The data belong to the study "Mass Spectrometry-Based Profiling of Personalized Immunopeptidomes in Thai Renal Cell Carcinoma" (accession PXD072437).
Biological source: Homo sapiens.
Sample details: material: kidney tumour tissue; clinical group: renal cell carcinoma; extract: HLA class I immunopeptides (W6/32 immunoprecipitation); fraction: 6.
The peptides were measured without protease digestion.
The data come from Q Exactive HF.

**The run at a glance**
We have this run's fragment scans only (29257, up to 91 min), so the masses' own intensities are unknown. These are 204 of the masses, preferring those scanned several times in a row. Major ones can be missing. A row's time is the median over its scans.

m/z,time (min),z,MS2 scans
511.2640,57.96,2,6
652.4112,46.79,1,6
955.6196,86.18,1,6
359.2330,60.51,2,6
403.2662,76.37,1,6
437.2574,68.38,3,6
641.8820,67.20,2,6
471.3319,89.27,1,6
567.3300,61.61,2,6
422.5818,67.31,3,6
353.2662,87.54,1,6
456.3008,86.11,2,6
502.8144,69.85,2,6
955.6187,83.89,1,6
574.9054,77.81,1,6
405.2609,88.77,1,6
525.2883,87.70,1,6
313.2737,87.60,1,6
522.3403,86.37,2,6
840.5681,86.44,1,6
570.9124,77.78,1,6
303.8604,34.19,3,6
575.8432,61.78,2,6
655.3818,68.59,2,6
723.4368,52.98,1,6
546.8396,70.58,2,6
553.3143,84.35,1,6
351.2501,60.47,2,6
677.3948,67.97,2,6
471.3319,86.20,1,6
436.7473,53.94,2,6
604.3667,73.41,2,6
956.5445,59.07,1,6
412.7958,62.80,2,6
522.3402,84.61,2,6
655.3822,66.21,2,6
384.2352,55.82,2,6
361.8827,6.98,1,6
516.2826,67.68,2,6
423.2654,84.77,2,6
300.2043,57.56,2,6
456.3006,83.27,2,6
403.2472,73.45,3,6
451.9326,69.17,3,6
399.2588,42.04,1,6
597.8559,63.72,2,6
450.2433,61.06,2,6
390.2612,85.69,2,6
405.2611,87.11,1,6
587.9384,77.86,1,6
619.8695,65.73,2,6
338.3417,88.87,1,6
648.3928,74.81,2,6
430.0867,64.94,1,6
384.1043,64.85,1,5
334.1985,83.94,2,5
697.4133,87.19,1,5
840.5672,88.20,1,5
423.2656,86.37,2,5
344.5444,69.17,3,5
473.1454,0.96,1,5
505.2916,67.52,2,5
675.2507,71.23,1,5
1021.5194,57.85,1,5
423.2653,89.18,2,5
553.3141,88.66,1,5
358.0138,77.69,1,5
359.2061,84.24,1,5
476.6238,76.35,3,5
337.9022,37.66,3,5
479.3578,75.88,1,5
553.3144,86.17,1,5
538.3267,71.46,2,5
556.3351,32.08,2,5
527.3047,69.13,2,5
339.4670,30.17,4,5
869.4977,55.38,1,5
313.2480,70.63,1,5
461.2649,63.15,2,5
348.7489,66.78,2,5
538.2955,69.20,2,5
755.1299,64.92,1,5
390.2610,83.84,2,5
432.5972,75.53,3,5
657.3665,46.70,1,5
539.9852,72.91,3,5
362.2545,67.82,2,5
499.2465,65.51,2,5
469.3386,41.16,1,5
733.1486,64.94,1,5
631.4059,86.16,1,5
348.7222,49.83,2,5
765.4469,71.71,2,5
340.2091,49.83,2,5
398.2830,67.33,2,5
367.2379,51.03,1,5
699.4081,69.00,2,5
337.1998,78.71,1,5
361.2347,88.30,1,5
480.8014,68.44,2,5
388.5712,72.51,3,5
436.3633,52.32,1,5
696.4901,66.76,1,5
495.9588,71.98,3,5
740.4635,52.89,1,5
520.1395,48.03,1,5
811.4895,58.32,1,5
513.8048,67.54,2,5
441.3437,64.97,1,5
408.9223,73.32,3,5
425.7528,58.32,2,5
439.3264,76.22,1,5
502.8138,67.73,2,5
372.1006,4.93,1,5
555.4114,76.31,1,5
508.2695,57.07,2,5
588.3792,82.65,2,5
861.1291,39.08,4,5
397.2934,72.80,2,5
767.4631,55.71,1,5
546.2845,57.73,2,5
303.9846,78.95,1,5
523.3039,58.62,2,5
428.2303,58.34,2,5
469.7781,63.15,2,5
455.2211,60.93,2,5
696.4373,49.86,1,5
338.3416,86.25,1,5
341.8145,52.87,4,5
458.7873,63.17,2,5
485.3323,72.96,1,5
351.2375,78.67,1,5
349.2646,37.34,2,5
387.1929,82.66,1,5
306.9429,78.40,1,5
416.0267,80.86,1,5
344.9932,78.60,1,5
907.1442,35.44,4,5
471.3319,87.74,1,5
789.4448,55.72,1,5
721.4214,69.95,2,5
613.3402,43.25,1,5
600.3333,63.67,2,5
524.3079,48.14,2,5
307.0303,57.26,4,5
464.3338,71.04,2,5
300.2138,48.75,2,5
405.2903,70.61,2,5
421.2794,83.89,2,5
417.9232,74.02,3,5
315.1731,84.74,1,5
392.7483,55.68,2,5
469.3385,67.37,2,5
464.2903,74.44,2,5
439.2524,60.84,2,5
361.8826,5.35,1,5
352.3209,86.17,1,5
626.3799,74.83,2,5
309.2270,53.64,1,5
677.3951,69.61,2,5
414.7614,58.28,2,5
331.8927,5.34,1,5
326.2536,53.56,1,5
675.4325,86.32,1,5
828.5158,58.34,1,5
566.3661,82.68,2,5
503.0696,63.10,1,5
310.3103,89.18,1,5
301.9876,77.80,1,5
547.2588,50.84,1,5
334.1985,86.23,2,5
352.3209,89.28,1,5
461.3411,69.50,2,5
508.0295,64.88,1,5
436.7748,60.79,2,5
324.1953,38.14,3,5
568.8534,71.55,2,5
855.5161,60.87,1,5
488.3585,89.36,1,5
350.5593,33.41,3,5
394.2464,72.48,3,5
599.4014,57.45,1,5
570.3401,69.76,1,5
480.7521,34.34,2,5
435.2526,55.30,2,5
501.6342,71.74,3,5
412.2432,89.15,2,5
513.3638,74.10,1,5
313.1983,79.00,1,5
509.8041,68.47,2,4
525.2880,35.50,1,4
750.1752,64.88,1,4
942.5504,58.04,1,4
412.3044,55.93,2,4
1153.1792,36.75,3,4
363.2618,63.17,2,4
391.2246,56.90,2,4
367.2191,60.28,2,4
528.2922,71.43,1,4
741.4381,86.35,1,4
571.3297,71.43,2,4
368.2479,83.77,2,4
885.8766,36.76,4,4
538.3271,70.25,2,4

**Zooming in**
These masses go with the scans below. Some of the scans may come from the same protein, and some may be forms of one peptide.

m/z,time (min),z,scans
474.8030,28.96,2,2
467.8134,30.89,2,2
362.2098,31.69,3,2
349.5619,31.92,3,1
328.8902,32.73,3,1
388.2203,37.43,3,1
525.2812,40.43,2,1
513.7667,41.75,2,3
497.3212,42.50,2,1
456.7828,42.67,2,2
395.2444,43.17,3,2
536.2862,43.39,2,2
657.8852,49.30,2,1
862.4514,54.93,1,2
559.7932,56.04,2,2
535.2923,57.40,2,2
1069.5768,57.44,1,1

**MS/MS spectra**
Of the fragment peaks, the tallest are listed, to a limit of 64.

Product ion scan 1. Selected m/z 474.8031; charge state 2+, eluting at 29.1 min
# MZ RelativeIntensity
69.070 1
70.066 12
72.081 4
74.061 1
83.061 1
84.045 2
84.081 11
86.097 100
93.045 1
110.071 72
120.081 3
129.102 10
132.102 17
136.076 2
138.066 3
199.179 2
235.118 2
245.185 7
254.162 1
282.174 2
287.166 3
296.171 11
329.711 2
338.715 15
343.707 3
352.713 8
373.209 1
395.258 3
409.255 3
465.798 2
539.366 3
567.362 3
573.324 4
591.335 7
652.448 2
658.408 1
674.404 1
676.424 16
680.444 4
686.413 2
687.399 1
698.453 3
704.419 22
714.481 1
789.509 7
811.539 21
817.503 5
Leading candidate: HPRISILI (tentative, 55%); alternatively HPRSLLIL (tentative, 45%)
Protein: Testis-specific Y-encoded-like protein 2 (TSPYL2, Q9H2G4), if the peptide is right
Peaks accounted for, assuming the first:
- 70.066: P immonium
- 86.097: L/I immonium
- 110.071: H immonium
- 132.102: y1
- 235.118: b2
- 245.185: y2
- 254.162: internal PR
- 287.166: b5-H2O++
- 296.171: b5++
- 343.707: b6-H2O++
- 352.713: b6++
- 373.209: b3-H2O
- 409.255: b7++
- 465.798: parent-H2O++
- 567.362: internal PRISI
- 573.324: b5-H2O
- 591.335: b5
- 676.424: a6
- 680.444: internal PRISIL
- 686.413: b6-H2O
- 687.399: b6-NH3
- 704.419: b6
- 714.481: y6
- 789.509: a7
- 811.539: y7
- 817.503: b7

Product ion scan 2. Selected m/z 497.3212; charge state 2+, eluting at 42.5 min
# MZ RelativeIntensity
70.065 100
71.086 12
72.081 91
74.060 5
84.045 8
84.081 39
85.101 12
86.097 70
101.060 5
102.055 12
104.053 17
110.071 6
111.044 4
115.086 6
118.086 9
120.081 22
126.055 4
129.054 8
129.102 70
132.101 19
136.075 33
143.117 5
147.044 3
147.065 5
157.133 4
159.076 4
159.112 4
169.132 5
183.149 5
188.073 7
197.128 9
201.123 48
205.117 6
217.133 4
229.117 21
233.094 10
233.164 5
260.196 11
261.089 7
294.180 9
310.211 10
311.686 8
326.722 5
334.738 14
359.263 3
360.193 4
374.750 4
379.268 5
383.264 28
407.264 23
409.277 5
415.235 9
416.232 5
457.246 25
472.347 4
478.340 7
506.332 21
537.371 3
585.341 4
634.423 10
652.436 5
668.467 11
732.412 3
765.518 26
Leading candidate: VEPPVLVKL (confident, 99%)
Protein: GAS2-like protein 3 (GAS2L3, Q86XJ1)
Peaks accounted for:
- 70.065: P immonium
- 72.081: V immonium
- 84.045: E-H2O immonium
- 84.081: K-NH3 immonium
- 86.097: L/I immonium
- 102.055: E immonium
- 132.101: y1
- 169.132: internal PV-CO
- 197.128: internal PV
- 201.123: a2
- 229.117: b2
- 260.196: y2
- 294.180: internal PPV
- 310.211: internal PVL
- 334.738: y6++
- 359.263: y3
- 374.750: y7-NH3++
- 383.264: y7++
- 407.264: internal PPVL
- 409.277: internal PVLV
- 472.347: y4
- 506.332: internal PPVLV
- 537.371: internal PVLVK
- 634.423: internal PPVLVK
- 668.467: y6
- 765.518: y7

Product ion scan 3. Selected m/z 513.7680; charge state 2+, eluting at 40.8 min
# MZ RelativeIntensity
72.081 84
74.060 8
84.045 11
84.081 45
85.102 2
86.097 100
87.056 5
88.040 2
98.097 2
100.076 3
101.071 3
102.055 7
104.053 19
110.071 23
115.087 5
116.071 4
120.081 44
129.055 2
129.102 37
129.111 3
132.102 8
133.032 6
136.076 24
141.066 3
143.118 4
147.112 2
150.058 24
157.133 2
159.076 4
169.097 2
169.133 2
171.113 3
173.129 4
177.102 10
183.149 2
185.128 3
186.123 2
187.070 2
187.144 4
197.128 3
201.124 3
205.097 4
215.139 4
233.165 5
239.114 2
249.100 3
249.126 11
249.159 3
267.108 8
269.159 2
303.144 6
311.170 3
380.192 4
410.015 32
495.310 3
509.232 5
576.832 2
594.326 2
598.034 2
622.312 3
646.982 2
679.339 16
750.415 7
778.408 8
Leading candidate: HELELGVVM (confident, 99%)
Protein: Oxaloacetate tautomerase FAHD1, mitochondrial (FAHD1, Q6P587)
Peaks accounted for:
- 72.081: V immonium
- 84.045: E-H2O immonium
- 86.097: L/I immonium
- 102.055: E immonium
- 104.053: M immonium
- 110.071: H immonium
- 143.118: internal LG-CO
- 150.058: y1
- 171.113: internal LG
- 239.114: a2
- 249.100: b2-H2O
- 249.126: y2
- 267.108: b2
- 380.192: b3
- 509.232: b4
- 594.326: a5
- 622.312: b5
- 679.339: b6
- 750.415: a7
- 778.408: b7

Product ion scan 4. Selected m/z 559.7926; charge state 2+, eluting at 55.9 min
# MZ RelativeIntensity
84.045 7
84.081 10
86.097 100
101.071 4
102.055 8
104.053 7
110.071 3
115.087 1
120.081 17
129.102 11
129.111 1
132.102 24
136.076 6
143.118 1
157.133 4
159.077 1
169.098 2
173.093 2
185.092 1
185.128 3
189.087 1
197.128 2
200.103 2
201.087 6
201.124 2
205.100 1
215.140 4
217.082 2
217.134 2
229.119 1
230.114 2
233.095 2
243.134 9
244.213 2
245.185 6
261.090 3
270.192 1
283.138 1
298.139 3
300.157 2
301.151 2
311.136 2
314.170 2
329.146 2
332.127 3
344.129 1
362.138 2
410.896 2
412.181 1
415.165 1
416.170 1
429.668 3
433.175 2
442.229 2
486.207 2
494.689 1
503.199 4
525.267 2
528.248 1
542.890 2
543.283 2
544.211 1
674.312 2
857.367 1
Leading candidate: IEAQTMEALL (confident, 99%)
Protein: Ribosome-binding protein 1 (RRBP1, Q9P2E9)
Peaks accounted for:
- 84.045: E-H2O immonium
- 86.097: L/I immonium
- 101.071: Q immonium
- 102.055: E immonium
- 104.053: M immonium
- 132.102: y1
- 157.133: internal AL-CO
- 173.093: internal EA-CO
- 185.128: internal AL
- 200.103: internal AQ
- 201.087: internal EA
- 205.100: internal TM-CO
- 215.140: a2
- 230.114: internal QT
- 233.095: internal TM
- 243.134: b2
- 245.185: y2
- 261.090: internal ME
- 283.138: internal AQT-H2O
- 301.151: internal AQT
- 311.136: internal EAQ-H2O
- 314.170: b3
- 329.146: internal EAQ
- 332.127: internal MEA
- 344.129: internal TME-H2O
- 362.138: internal TME
- 433.175: internal TMEA
- 442.229: b4
- 525.267: b5-H2O
- 674.312: b6
- 857.367: b8-NH3

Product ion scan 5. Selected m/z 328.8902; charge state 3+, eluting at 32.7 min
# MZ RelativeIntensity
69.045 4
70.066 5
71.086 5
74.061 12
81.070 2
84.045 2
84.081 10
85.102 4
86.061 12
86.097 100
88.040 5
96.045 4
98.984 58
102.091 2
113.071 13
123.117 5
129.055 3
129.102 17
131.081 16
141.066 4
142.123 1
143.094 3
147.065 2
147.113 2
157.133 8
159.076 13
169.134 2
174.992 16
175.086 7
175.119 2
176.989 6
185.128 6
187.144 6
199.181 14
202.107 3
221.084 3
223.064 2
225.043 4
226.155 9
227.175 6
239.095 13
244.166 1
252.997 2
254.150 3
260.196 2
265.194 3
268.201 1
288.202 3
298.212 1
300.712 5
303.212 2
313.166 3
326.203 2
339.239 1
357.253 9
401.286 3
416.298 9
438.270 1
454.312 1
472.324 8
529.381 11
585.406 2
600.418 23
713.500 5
Leading candidate: GTLLALLRK (confident, 99%)
Protein: P-selectin (SELP, P16109)
Peaks accounted for:
- 74.061: y1++
- 84.081: K-NH3 immonium
- 86.097: L/I immonium
- 129.102: y1-H2O
- 131.081: a2
- 141.066: b2-H2O
- 147.113: y1
- 157.133: internal LA-CO
- 159.076: b2
- 185.128: internal LA
- 199.181: internal LL-CO
- 227.175: internal LL
- 244.166: a3
- 254.150: b3-H2O
- 265.194: y4++
- 298.212: internal LLA
- 300.712: y5++
- 303.212: y2
- 357.253: y6++
- 416.298: y3
- 438.270: b5-H2O
- 454.312: internal ALLR
- 529.381: y4
- 600.418: y5
- 713.500: y6

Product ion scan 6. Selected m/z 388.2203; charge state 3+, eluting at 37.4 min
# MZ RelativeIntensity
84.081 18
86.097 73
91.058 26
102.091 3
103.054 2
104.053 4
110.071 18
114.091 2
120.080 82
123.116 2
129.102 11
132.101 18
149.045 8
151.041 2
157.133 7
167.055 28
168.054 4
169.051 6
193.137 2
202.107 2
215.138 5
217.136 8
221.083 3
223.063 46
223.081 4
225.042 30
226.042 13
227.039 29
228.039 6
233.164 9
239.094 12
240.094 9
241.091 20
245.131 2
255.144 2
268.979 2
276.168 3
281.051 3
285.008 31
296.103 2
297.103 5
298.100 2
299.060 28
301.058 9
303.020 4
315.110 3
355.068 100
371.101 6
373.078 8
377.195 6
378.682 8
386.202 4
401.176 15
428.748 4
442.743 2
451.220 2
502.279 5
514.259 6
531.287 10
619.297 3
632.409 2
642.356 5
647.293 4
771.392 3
Leading candidate: REDIKELFL (confident, 99%)
Protein: Lymphocyte antigen 86 (LY86, O95711)
Peaks accounted for:
- 84.081: K-NH3 immonium
- 86.097: L/I immonium
- 114.091: y1-H2O
- 120.080: F immonium
- 132.101: y1
- 377.195: b6-H2O++
- 386.202: b6++
- 401.176: b3
- 442.743: b7++
- 514.259: b4
- 642.356: b5
- 771.392: b6

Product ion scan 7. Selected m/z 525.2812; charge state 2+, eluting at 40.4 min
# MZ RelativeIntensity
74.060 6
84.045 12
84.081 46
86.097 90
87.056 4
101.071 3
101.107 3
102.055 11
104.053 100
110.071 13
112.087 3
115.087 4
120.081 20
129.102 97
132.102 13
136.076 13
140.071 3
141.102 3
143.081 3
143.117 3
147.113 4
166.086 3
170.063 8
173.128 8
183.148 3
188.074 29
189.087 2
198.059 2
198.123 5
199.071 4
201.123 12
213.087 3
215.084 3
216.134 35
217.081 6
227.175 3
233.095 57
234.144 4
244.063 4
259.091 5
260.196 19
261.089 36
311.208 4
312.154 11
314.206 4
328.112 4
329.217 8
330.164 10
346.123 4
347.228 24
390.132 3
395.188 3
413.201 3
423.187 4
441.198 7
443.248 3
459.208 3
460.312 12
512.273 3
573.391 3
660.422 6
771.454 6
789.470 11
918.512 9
Leading candidate: MEESLLSKL (confident, 99%)
Protein: Phosphatidylinositol 4-kinase alpha (PI4KA, P42356)
Peaks accounted for:
- 84.045: E-H2O immonium
- 84.081: K-NH3 immonium
- 86.097: L/I immonium
- 101.107: K immonium
- 102.055: E immonium
- 104.053: M immonium
- 132.102: y1
- 173.128: internal SL-CO
- 189.087: internal ES-CO
- 198.123: internal SK-H2O
- 199.071: internal ES-H2O
- 201.123: internal SL
- 216.134: internal SK
- 217.081: internal ES
- 227.175: internal LL
- 233.095: a2
- 259.091: internal EE
- 260.196: y2
- 261.089: b2
- 312.154: internal ESL-H2O
- 314.206: internal SLL
- 328.112: internal EES-H2O
- 329.217: y3-H2O
- 330.164: internal ESL
- 346.123: internal EES
- 347.228: y3
- 390.132: b3
- 443.248: internal ESLL
- 459.208: internal EESL
- 460.312: y4
- 573.391: y5
- 660.422: y6
- 771.454: y7-H2O
- 789.470: y7
- 918.512: y8

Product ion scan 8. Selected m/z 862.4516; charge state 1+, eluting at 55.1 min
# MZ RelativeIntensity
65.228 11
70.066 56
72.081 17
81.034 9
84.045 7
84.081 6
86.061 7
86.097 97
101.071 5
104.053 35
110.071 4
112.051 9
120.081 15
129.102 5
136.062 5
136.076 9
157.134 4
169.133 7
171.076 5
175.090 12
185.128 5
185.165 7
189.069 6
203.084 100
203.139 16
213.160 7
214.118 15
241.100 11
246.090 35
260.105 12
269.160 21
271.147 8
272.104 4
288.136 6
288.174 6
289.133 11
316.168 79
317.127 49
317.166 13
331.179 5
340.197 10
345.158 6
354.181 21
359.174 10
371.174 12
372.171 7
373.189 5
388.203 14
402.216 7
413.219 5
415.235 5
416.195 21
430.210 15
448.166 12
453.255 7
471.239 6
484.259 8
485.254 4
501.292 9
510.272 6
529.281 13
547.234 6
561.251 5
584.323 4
Leading candidate: MAIVGGMAL (confident, 98%)
Protein: Mitochondrial fission 1 protein (FIS1, Q9Y3D6)
Peaks accounted for:
- 72.081: V immonium
- 86.097: L/I immonium
- 104.053: M immonium
- 175.090: a2
- 185.128: y2-H2O
- 203.084: b2
- 203.139: y2
- 214.118: internal VGG
- 246.090: internal GGM
- 260.105: internal GMA
- 288.174: a3
- 316.168: b3
- 317.127: internal GGMA
- 345.158: internal VGGM
- 373.189: y4-H2O
- 415.235: b4
- 529.281: b6

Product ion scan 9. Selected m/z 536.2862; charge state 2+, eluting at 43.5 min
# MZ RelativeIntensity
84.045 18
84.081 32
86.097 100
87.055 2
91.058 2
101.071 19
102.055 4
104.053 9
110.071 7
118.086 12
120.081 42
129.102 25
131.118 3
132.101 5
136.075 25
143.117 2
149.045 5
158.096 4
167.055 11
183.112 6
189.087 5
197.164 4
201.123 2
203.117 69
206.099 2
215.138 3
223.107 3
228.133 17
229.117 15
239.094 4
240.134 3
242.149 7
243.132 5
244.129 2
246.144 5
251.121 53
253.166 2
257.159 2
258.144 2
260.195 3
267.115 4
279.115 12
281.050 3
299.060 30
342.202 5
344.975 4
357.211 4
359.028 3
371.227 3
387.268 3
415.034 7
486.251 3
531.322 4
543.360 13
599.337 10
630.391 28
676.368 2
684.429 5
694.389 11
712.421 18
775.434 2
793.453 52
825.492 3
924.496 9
Leading candidate: FMYSGVLRV (confident, 99%)
Protein: Zinc finger and BTB domain-containing protein 20 (ZBTB20, Q9HC78)
Peaks accounted for:
- 86.097: L/I immonium
- 104.053: M immonium
- 118.086: y1
- 120.081: F immonium
- 136.075: Y immonium
- 244.129: internal SGV
- 251.121: a2
- 257.159: y2-NH3
- 279.115: b2
- 357.211: internal SGVL
- 387.268: y3
- 543.360: y5
- 630.391: y6
- 793.453: y7
- 924.496: y8

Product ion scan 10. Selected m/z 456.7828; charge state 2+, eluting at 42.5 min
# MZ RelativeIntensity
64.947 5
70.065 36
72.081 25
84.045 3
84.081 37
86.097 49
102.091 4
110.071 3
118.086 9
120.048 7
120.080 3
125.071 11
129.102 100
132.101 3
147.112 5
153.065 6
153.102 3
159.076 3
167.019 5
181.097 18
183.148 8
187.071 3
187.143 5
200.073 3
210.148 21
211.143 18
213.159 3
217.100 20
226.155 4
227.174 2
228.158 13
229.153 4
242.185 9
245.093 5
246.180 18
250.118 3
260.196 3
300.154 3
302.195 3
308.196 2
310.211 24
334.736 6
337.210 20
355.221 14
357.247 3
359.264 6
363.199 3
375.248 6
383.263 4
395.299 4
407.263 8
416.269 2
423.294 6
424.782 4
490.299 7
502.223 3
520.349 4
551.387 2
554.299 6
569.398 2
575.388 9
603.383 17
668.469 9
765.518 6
Leading candidate: M[Oxidation]PPLVIKV (confident, 98%)
Protein: Myoferlin (MYOF, Q9NZM1)
Peaks accounted for:
- 70.065: P immonium
- 72.081: V immonium
- 84.081: K-NH3 immonium
- 86.097: L/I immonium
- 118.086: y1
- 120.048: a1
- 181.097: b2-CH4SO
- 217.100: a2
- 229.153: y2-NH3
- 245.093: b2
- 246.180: y2
- 308.196: internal PPL
- 310.211: internal PLV
- 334.736: y6++
- 359.264: y3
- 383.263: y7++
- 407.263: internal PPLV
- 423.294: internal PLVI
- 424.782: parent-CH4SO++
- 490.299: b5-CH4SO
- 520.349: internal PPLVI
- 551.387: internal PLVIK
- 554.299: b5
- 603.383: b6-CH4SO
- 668.469: y6
- 765.518: y7

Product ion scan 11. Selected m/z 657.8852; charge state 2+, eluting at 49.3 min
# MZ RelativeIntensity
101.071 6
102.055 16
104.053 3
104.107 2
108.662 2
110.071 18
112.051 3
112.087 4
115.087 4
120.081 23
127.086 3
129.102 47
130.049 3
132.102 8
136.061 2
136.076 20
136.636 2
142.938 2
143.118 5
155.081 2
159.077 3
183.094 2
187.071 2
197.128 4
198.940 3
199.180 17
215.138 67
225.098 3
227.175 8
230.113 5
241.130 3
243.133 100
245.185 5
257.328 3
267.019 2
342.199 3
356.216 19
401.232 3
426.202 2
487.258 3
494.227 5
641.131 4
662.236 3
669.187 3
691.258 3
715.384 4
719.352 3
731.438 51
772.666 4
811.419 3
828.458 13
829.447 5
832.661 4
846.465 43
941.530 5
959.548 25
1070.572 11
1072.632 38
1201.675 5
Leading candidate: LELIDTRTQIL (confident, 99%)
Protein: Spectrin beta chain, non-erythrocytic 1 (SPTBN1, Q01082)
Peaks accounted for:
- 101.071: Q immonium
- 102.055: E immonium
- 112.087: R-NH3 immonium
- 132.102: y1
- 215.138: a2
- 227.175: y2-H2O
- 230.113: internal TQ
- 243.133: b2
- 245.185: y2
- 342.199: internal LID
- 356.216: b3
- 487.258: internal TRTQ
- 731.438: y6
- 828.458: y7-H2O
- 846.465: y7
- 941.530: y8-H2O
- 959.548: y8
- 1070.572: b9
- 1072.632: y9
- 1201.675: y10

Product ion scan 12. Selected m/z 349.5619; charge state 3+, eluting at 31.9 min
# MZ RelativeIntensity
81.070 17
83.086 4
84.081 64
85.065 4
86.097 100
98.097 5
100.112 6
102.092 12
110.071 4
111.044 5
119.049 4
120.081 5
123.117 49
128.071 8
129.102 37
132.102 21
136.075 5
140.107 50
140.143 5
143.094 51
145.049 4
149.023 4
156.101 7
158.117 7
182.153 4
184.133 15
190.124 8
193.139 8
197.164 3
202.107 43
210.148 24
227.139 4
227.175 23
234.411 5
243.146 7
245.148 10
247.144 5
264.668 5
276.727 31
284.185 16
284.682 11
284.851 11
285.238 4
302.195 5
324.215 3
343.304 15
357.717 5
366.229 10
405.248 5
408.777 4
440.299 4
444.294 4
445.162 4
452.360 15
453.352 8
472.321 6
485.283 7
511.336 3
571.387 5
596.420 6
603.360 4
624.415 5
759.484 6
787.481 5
Leading candidate: KYLAVRLAL (confident, 99%)
Protein: E3 ubiquitin-protein ligase RING2 (RNF2, Q99496)
Peaks accounted for:
- 84.081: K-NH3 immonium
- 86.097: L/I immonium
- 132.102: y1
- 136.075: Y immonium
- 357.717: b6-NH3++
- 366.229: b6++
- 405.248: b3
- 472.321: y4
- 571.387: y5

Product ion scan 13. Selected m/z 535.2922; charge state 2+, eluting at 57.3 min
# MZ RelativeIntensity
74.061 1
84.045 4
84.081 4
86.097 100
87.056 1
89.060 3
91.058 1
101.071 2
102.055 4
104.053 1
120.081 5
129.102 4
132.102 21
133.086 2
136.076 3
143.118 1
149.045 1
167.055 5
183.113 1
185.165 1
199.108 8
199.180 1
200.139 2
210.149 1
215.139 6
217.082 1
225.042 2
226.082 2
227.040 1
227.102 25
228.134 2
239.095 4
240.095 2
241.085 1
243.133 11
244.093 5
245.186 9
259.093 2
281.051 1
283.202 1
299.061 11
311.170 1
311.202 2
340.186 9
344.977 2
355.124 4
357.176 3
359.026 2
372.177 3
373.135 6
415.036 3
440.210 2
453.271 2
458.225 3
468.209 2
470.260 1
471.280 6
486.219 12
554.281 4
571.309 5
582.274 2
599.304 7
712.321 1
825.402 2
Leading candidate: IEENIPELL (confident, 99%)
Protein: Nuclear RNA export factor 1 (NXF1, Q9UBU9)
Peaks accounted for:
- 84.045: E-H2O immonium
- 86.097: L/I immonium
- 87.056: N immonium
- 102.055: E immonium
- 132.102: y1
- 199.108: internal PE-CO
- 200.139: internal NI-CO
- 215.139: a2
- 226.082: internal EN-H2O
- 227.102: internal PE
- 228.134: internal NI
- 243.133: b2
- 244.093: internal EN
- 245.186: y2
- 259.093: internal EE
- 340.186: internal IPE
- 355.124: internal EEN-H2O
- 357.176: internal ENI
- 372.177: b3
- 373.135: internal EEN
- 453.271: y4-H2O
- 458.225: a4
- 468.209: b4-H2O
- 471.280: y4
- 486.219: b4
- 571.309: a5
- 582.274: b5-NH3
- 599.304: b5
- 825.402: b7

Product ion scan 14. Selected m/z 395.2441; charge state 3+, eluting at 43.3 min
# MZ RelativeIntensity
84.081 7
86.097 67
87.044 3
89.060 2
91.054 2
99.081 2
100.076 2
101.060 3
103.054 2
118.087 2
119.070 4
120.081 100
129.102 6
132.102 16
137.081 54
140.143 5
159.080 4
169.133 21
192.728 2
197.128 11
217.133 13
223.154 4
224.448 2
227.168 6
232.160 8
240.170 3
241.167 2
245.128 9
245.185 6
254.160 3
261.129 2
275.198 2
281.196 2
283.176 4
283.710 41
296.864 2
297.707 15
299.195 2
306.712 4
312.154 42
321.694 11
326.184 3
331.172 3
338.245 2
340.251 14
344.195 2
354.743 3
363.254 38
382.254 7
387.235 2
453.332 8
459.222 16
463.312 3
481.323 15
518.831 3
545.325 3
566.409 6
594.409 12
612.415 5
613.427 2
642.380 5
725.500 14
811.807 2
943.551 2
Leading candidate: FPVDPRKVLI (confident, 98%)
Protein: BTB/POZ domain-containing protein KCTD3 (KCTD3, Q9Y597)
Peaks accounted for:
- 84.081: K-NH3 immonium
- 86.097: L/I immonium
- 120.081: F immonium
- 132.102: y1
- 169.133: internal PV-CO
- 197.128: internal PV
- 217.133: a2
- 245.128: b2
- 245.185: y2
- 254.160: internal PR
- 312.154: internal PVD
- 326.184: b3-H2O
- 344.195: b3
- 354.743: y6-NH3++
- 363.254: y6++
- 382.254: internal PRK
- 459.222: b4
- 481.323: internal PRKV
- 518.831: y9++
- 594.409: internal PRKVL
- 725.500: y6

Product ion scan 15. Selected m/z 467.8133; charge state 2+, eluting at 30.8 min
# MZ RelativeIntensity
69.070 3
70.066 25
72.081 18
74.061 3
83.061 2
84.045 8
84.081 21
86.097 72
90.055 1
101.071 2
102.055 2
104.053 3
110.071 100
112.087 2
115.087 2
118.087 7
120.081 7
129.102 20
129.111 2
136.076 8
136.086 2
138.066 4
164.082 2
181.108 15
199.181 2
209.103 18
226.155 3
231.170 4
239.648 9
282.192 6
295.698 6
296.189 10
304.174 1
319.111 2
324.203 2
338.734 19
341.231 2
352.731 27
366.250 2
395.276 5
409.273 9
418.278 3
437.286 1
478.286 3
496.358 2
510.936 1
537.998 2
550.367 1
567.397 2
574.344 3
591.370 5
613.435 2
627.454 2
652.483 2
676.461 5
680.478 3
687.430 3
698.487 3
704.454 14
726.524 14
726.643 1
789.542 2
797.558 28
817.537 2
Leading candidate: HALRILIV (confident, 99%)
Protein: Protein deacetylase HDAC6 (HDAC6, Q9UBN7)
Peaks accounted for:
- 72.081: V immonium
- 86.097: L/I immonium
- 110.071: H immonium
- 112.087: R-NH3 immonium
- 118.087: y1
- 181.108: a2
- 209.103: b2
- 231.170: y2
- 239.648: b4++
- 296.189: b5++
- 304.174: b3-H2O
- 341.231: internal ALR
- 352.731: b6++
- 409.273: b7++
- 478.286: b4
- 496.358: internal LRIL
- 574.344: b5-NH3
- 591.370: b5
- 613.435: y5
- 676.461: a6
- 687.430: b6-NH3
- 704.454: b6
- 726.524: y6
- 789.542: a7
- 797.558: y7
- 817.537: b7

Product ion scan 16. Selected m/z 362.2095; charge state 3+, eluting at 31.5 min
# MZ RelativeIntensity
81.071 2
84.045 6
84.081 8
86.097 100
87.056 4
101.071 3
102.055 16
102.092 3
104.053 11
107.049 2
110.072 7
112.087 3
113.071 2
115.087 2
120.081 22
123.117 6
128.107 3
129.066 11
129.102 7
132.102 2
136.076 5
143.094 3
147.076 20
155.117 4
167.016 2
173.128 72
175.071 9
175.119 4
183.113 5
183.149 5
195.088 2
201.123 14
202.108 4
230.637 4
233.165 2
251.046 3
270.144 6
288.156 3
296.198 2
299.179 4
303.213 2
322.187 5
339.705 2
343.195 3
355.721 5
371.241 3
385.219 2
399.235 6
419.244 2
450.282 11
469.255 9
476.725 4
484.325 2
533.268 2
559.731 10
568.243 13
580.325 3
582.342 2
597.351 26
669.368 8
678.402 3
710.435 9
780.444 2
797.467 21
Leading candidate: SSLSLFFRK (confident, 99%)
Protein: Retinoblastoma-like protein 2 (RBL2, Q08999)
Peaks accounted for:
- 84.081: K-NH3 immonium
- 86.097: L/I immonium
- 112.087: R-NH3 immonium
- 120.081: F immonium
- 129.102: y1-H2O
- 147.076: a2
- 173.128: internal SL-CO
- 175.071: b2
- 183.113: internal SL-H2O
- 201.123: internal SL
- 270.144: b3-H2O
- 288.156: b3
- 299.179: y4++
- 303.213: y2
- 355.721: y5++
- 399.235: y6++
- 450.282: y3
- 580.325: y4-NH3
- 597.351: y4
- 710.435: y5
- 780.444: y6-NH3
- 797.467: y6

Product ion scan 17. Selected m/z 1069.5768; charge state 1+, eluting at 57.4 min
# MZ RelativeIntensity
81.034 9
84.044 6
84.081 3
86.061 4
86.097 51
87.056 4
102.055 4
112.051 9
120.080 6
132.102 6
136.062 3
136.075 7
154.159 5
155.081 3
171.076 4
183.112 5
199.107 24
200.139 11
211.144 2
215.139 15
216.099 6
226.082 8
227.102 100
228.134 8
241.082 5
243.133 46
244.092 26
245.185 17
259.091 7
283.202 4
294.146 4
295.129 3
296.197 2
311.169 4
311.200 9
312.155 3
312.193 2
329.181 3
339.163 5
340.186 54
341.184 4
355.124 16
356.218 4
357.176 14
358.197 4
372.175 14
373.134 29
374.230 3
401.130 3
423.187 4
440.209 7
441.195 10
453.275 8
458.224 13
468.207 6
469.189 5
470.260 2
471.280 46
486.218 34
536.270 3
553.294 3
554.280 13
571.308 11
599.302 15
Same neutral mass as scan 13, in a different charge state and at about the same time. Shared peaks include scan 13's b2, b3, b4, b5, y1, y2 and y4.
Leading candidate: IEENIPELL (confident, 99%)
Protein: Nuclear RNA export factor 1 (NXF1, Q9UBU9)
Peaks accounted for:
- 84.044: E-H2O immonium
- 86.097: L/I immonium
- 87.056: N immonium
- 102.055: E immonium
- 132.102: y1
- 215.139: a2
- 243.133: b2
- 245.185: y2
- 339.163: internal ENI-H2O
- 340.186: internal IPE
- 355.124: internal EEN-H2O
- 356.218: y3-H2O
- 357.176: internal ENI
- 372.175: b3
- 373.134: internal EEN
- 374.230: y3
- 458.224: a4
- 468.207: b4-H2O
- 469.189: b4-NH3
- 471.280: y4
- 486.218: b4
- 571.308: a5
- 599.302: b5

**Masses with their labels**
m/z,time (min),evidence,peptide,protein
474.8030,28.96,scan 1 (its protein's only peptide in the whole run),HPRISILI (uncertain),"TSPYL2, if the peptide is right (rests on one peptide)"
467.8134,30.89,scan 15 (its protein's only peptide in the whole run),HALRILIV,HDAC6 (rests on one peptide)
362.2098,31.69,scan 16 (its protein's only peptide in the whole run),SSLSLFFRK,RBL2 (rests on one peptide)
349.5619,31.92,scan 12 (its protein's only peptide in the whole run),KYLAVRLAL,RNF2 (rests on one peptide)
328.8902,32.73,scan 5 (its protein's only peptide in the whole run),GTLLALLRK,SELP (rests on one peptide)
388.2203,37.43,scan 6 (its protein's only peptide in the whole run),REDIKELFL,LY86 (rests on one peptide)
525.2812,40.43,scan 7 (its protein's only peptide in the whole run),MEESLLSKL,PI4KA (rests on one peptide)
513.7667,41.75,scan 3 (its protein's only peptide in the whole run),HELELGVVM,FAHD1 (rests on one peptide)
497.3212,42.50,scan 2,VEPPVLVKL,GAS2L3
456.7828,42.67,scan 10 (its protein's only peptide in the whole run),M[Oxidation]PPLVIKV,MYOF (rests on one peptide)
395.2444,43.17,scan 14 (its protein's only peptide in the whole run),FPVDPRKVLI,KCTD3 (rests on one peptide)
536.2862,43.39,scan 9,FMYSGVLRV,ZBTB20
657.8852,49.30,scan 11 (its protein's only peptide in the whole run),LELIDTRTQIL,SPTBN1 (rests on one peptide)
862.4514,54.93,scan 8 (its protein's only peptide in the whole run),MAIVGGMAL,FIS1 (rests on one peptide)
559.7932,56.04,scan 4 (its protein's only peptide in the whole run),IEAQTMEALL,RRBP1 (rests on one peptide)
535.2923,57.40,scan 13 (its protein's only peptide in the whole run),IEENIPELL,NXF1 (rests on one peptide)
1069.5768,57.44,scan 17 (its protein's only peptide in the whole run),IEENIPELL,NXF1 (rests on one peptide)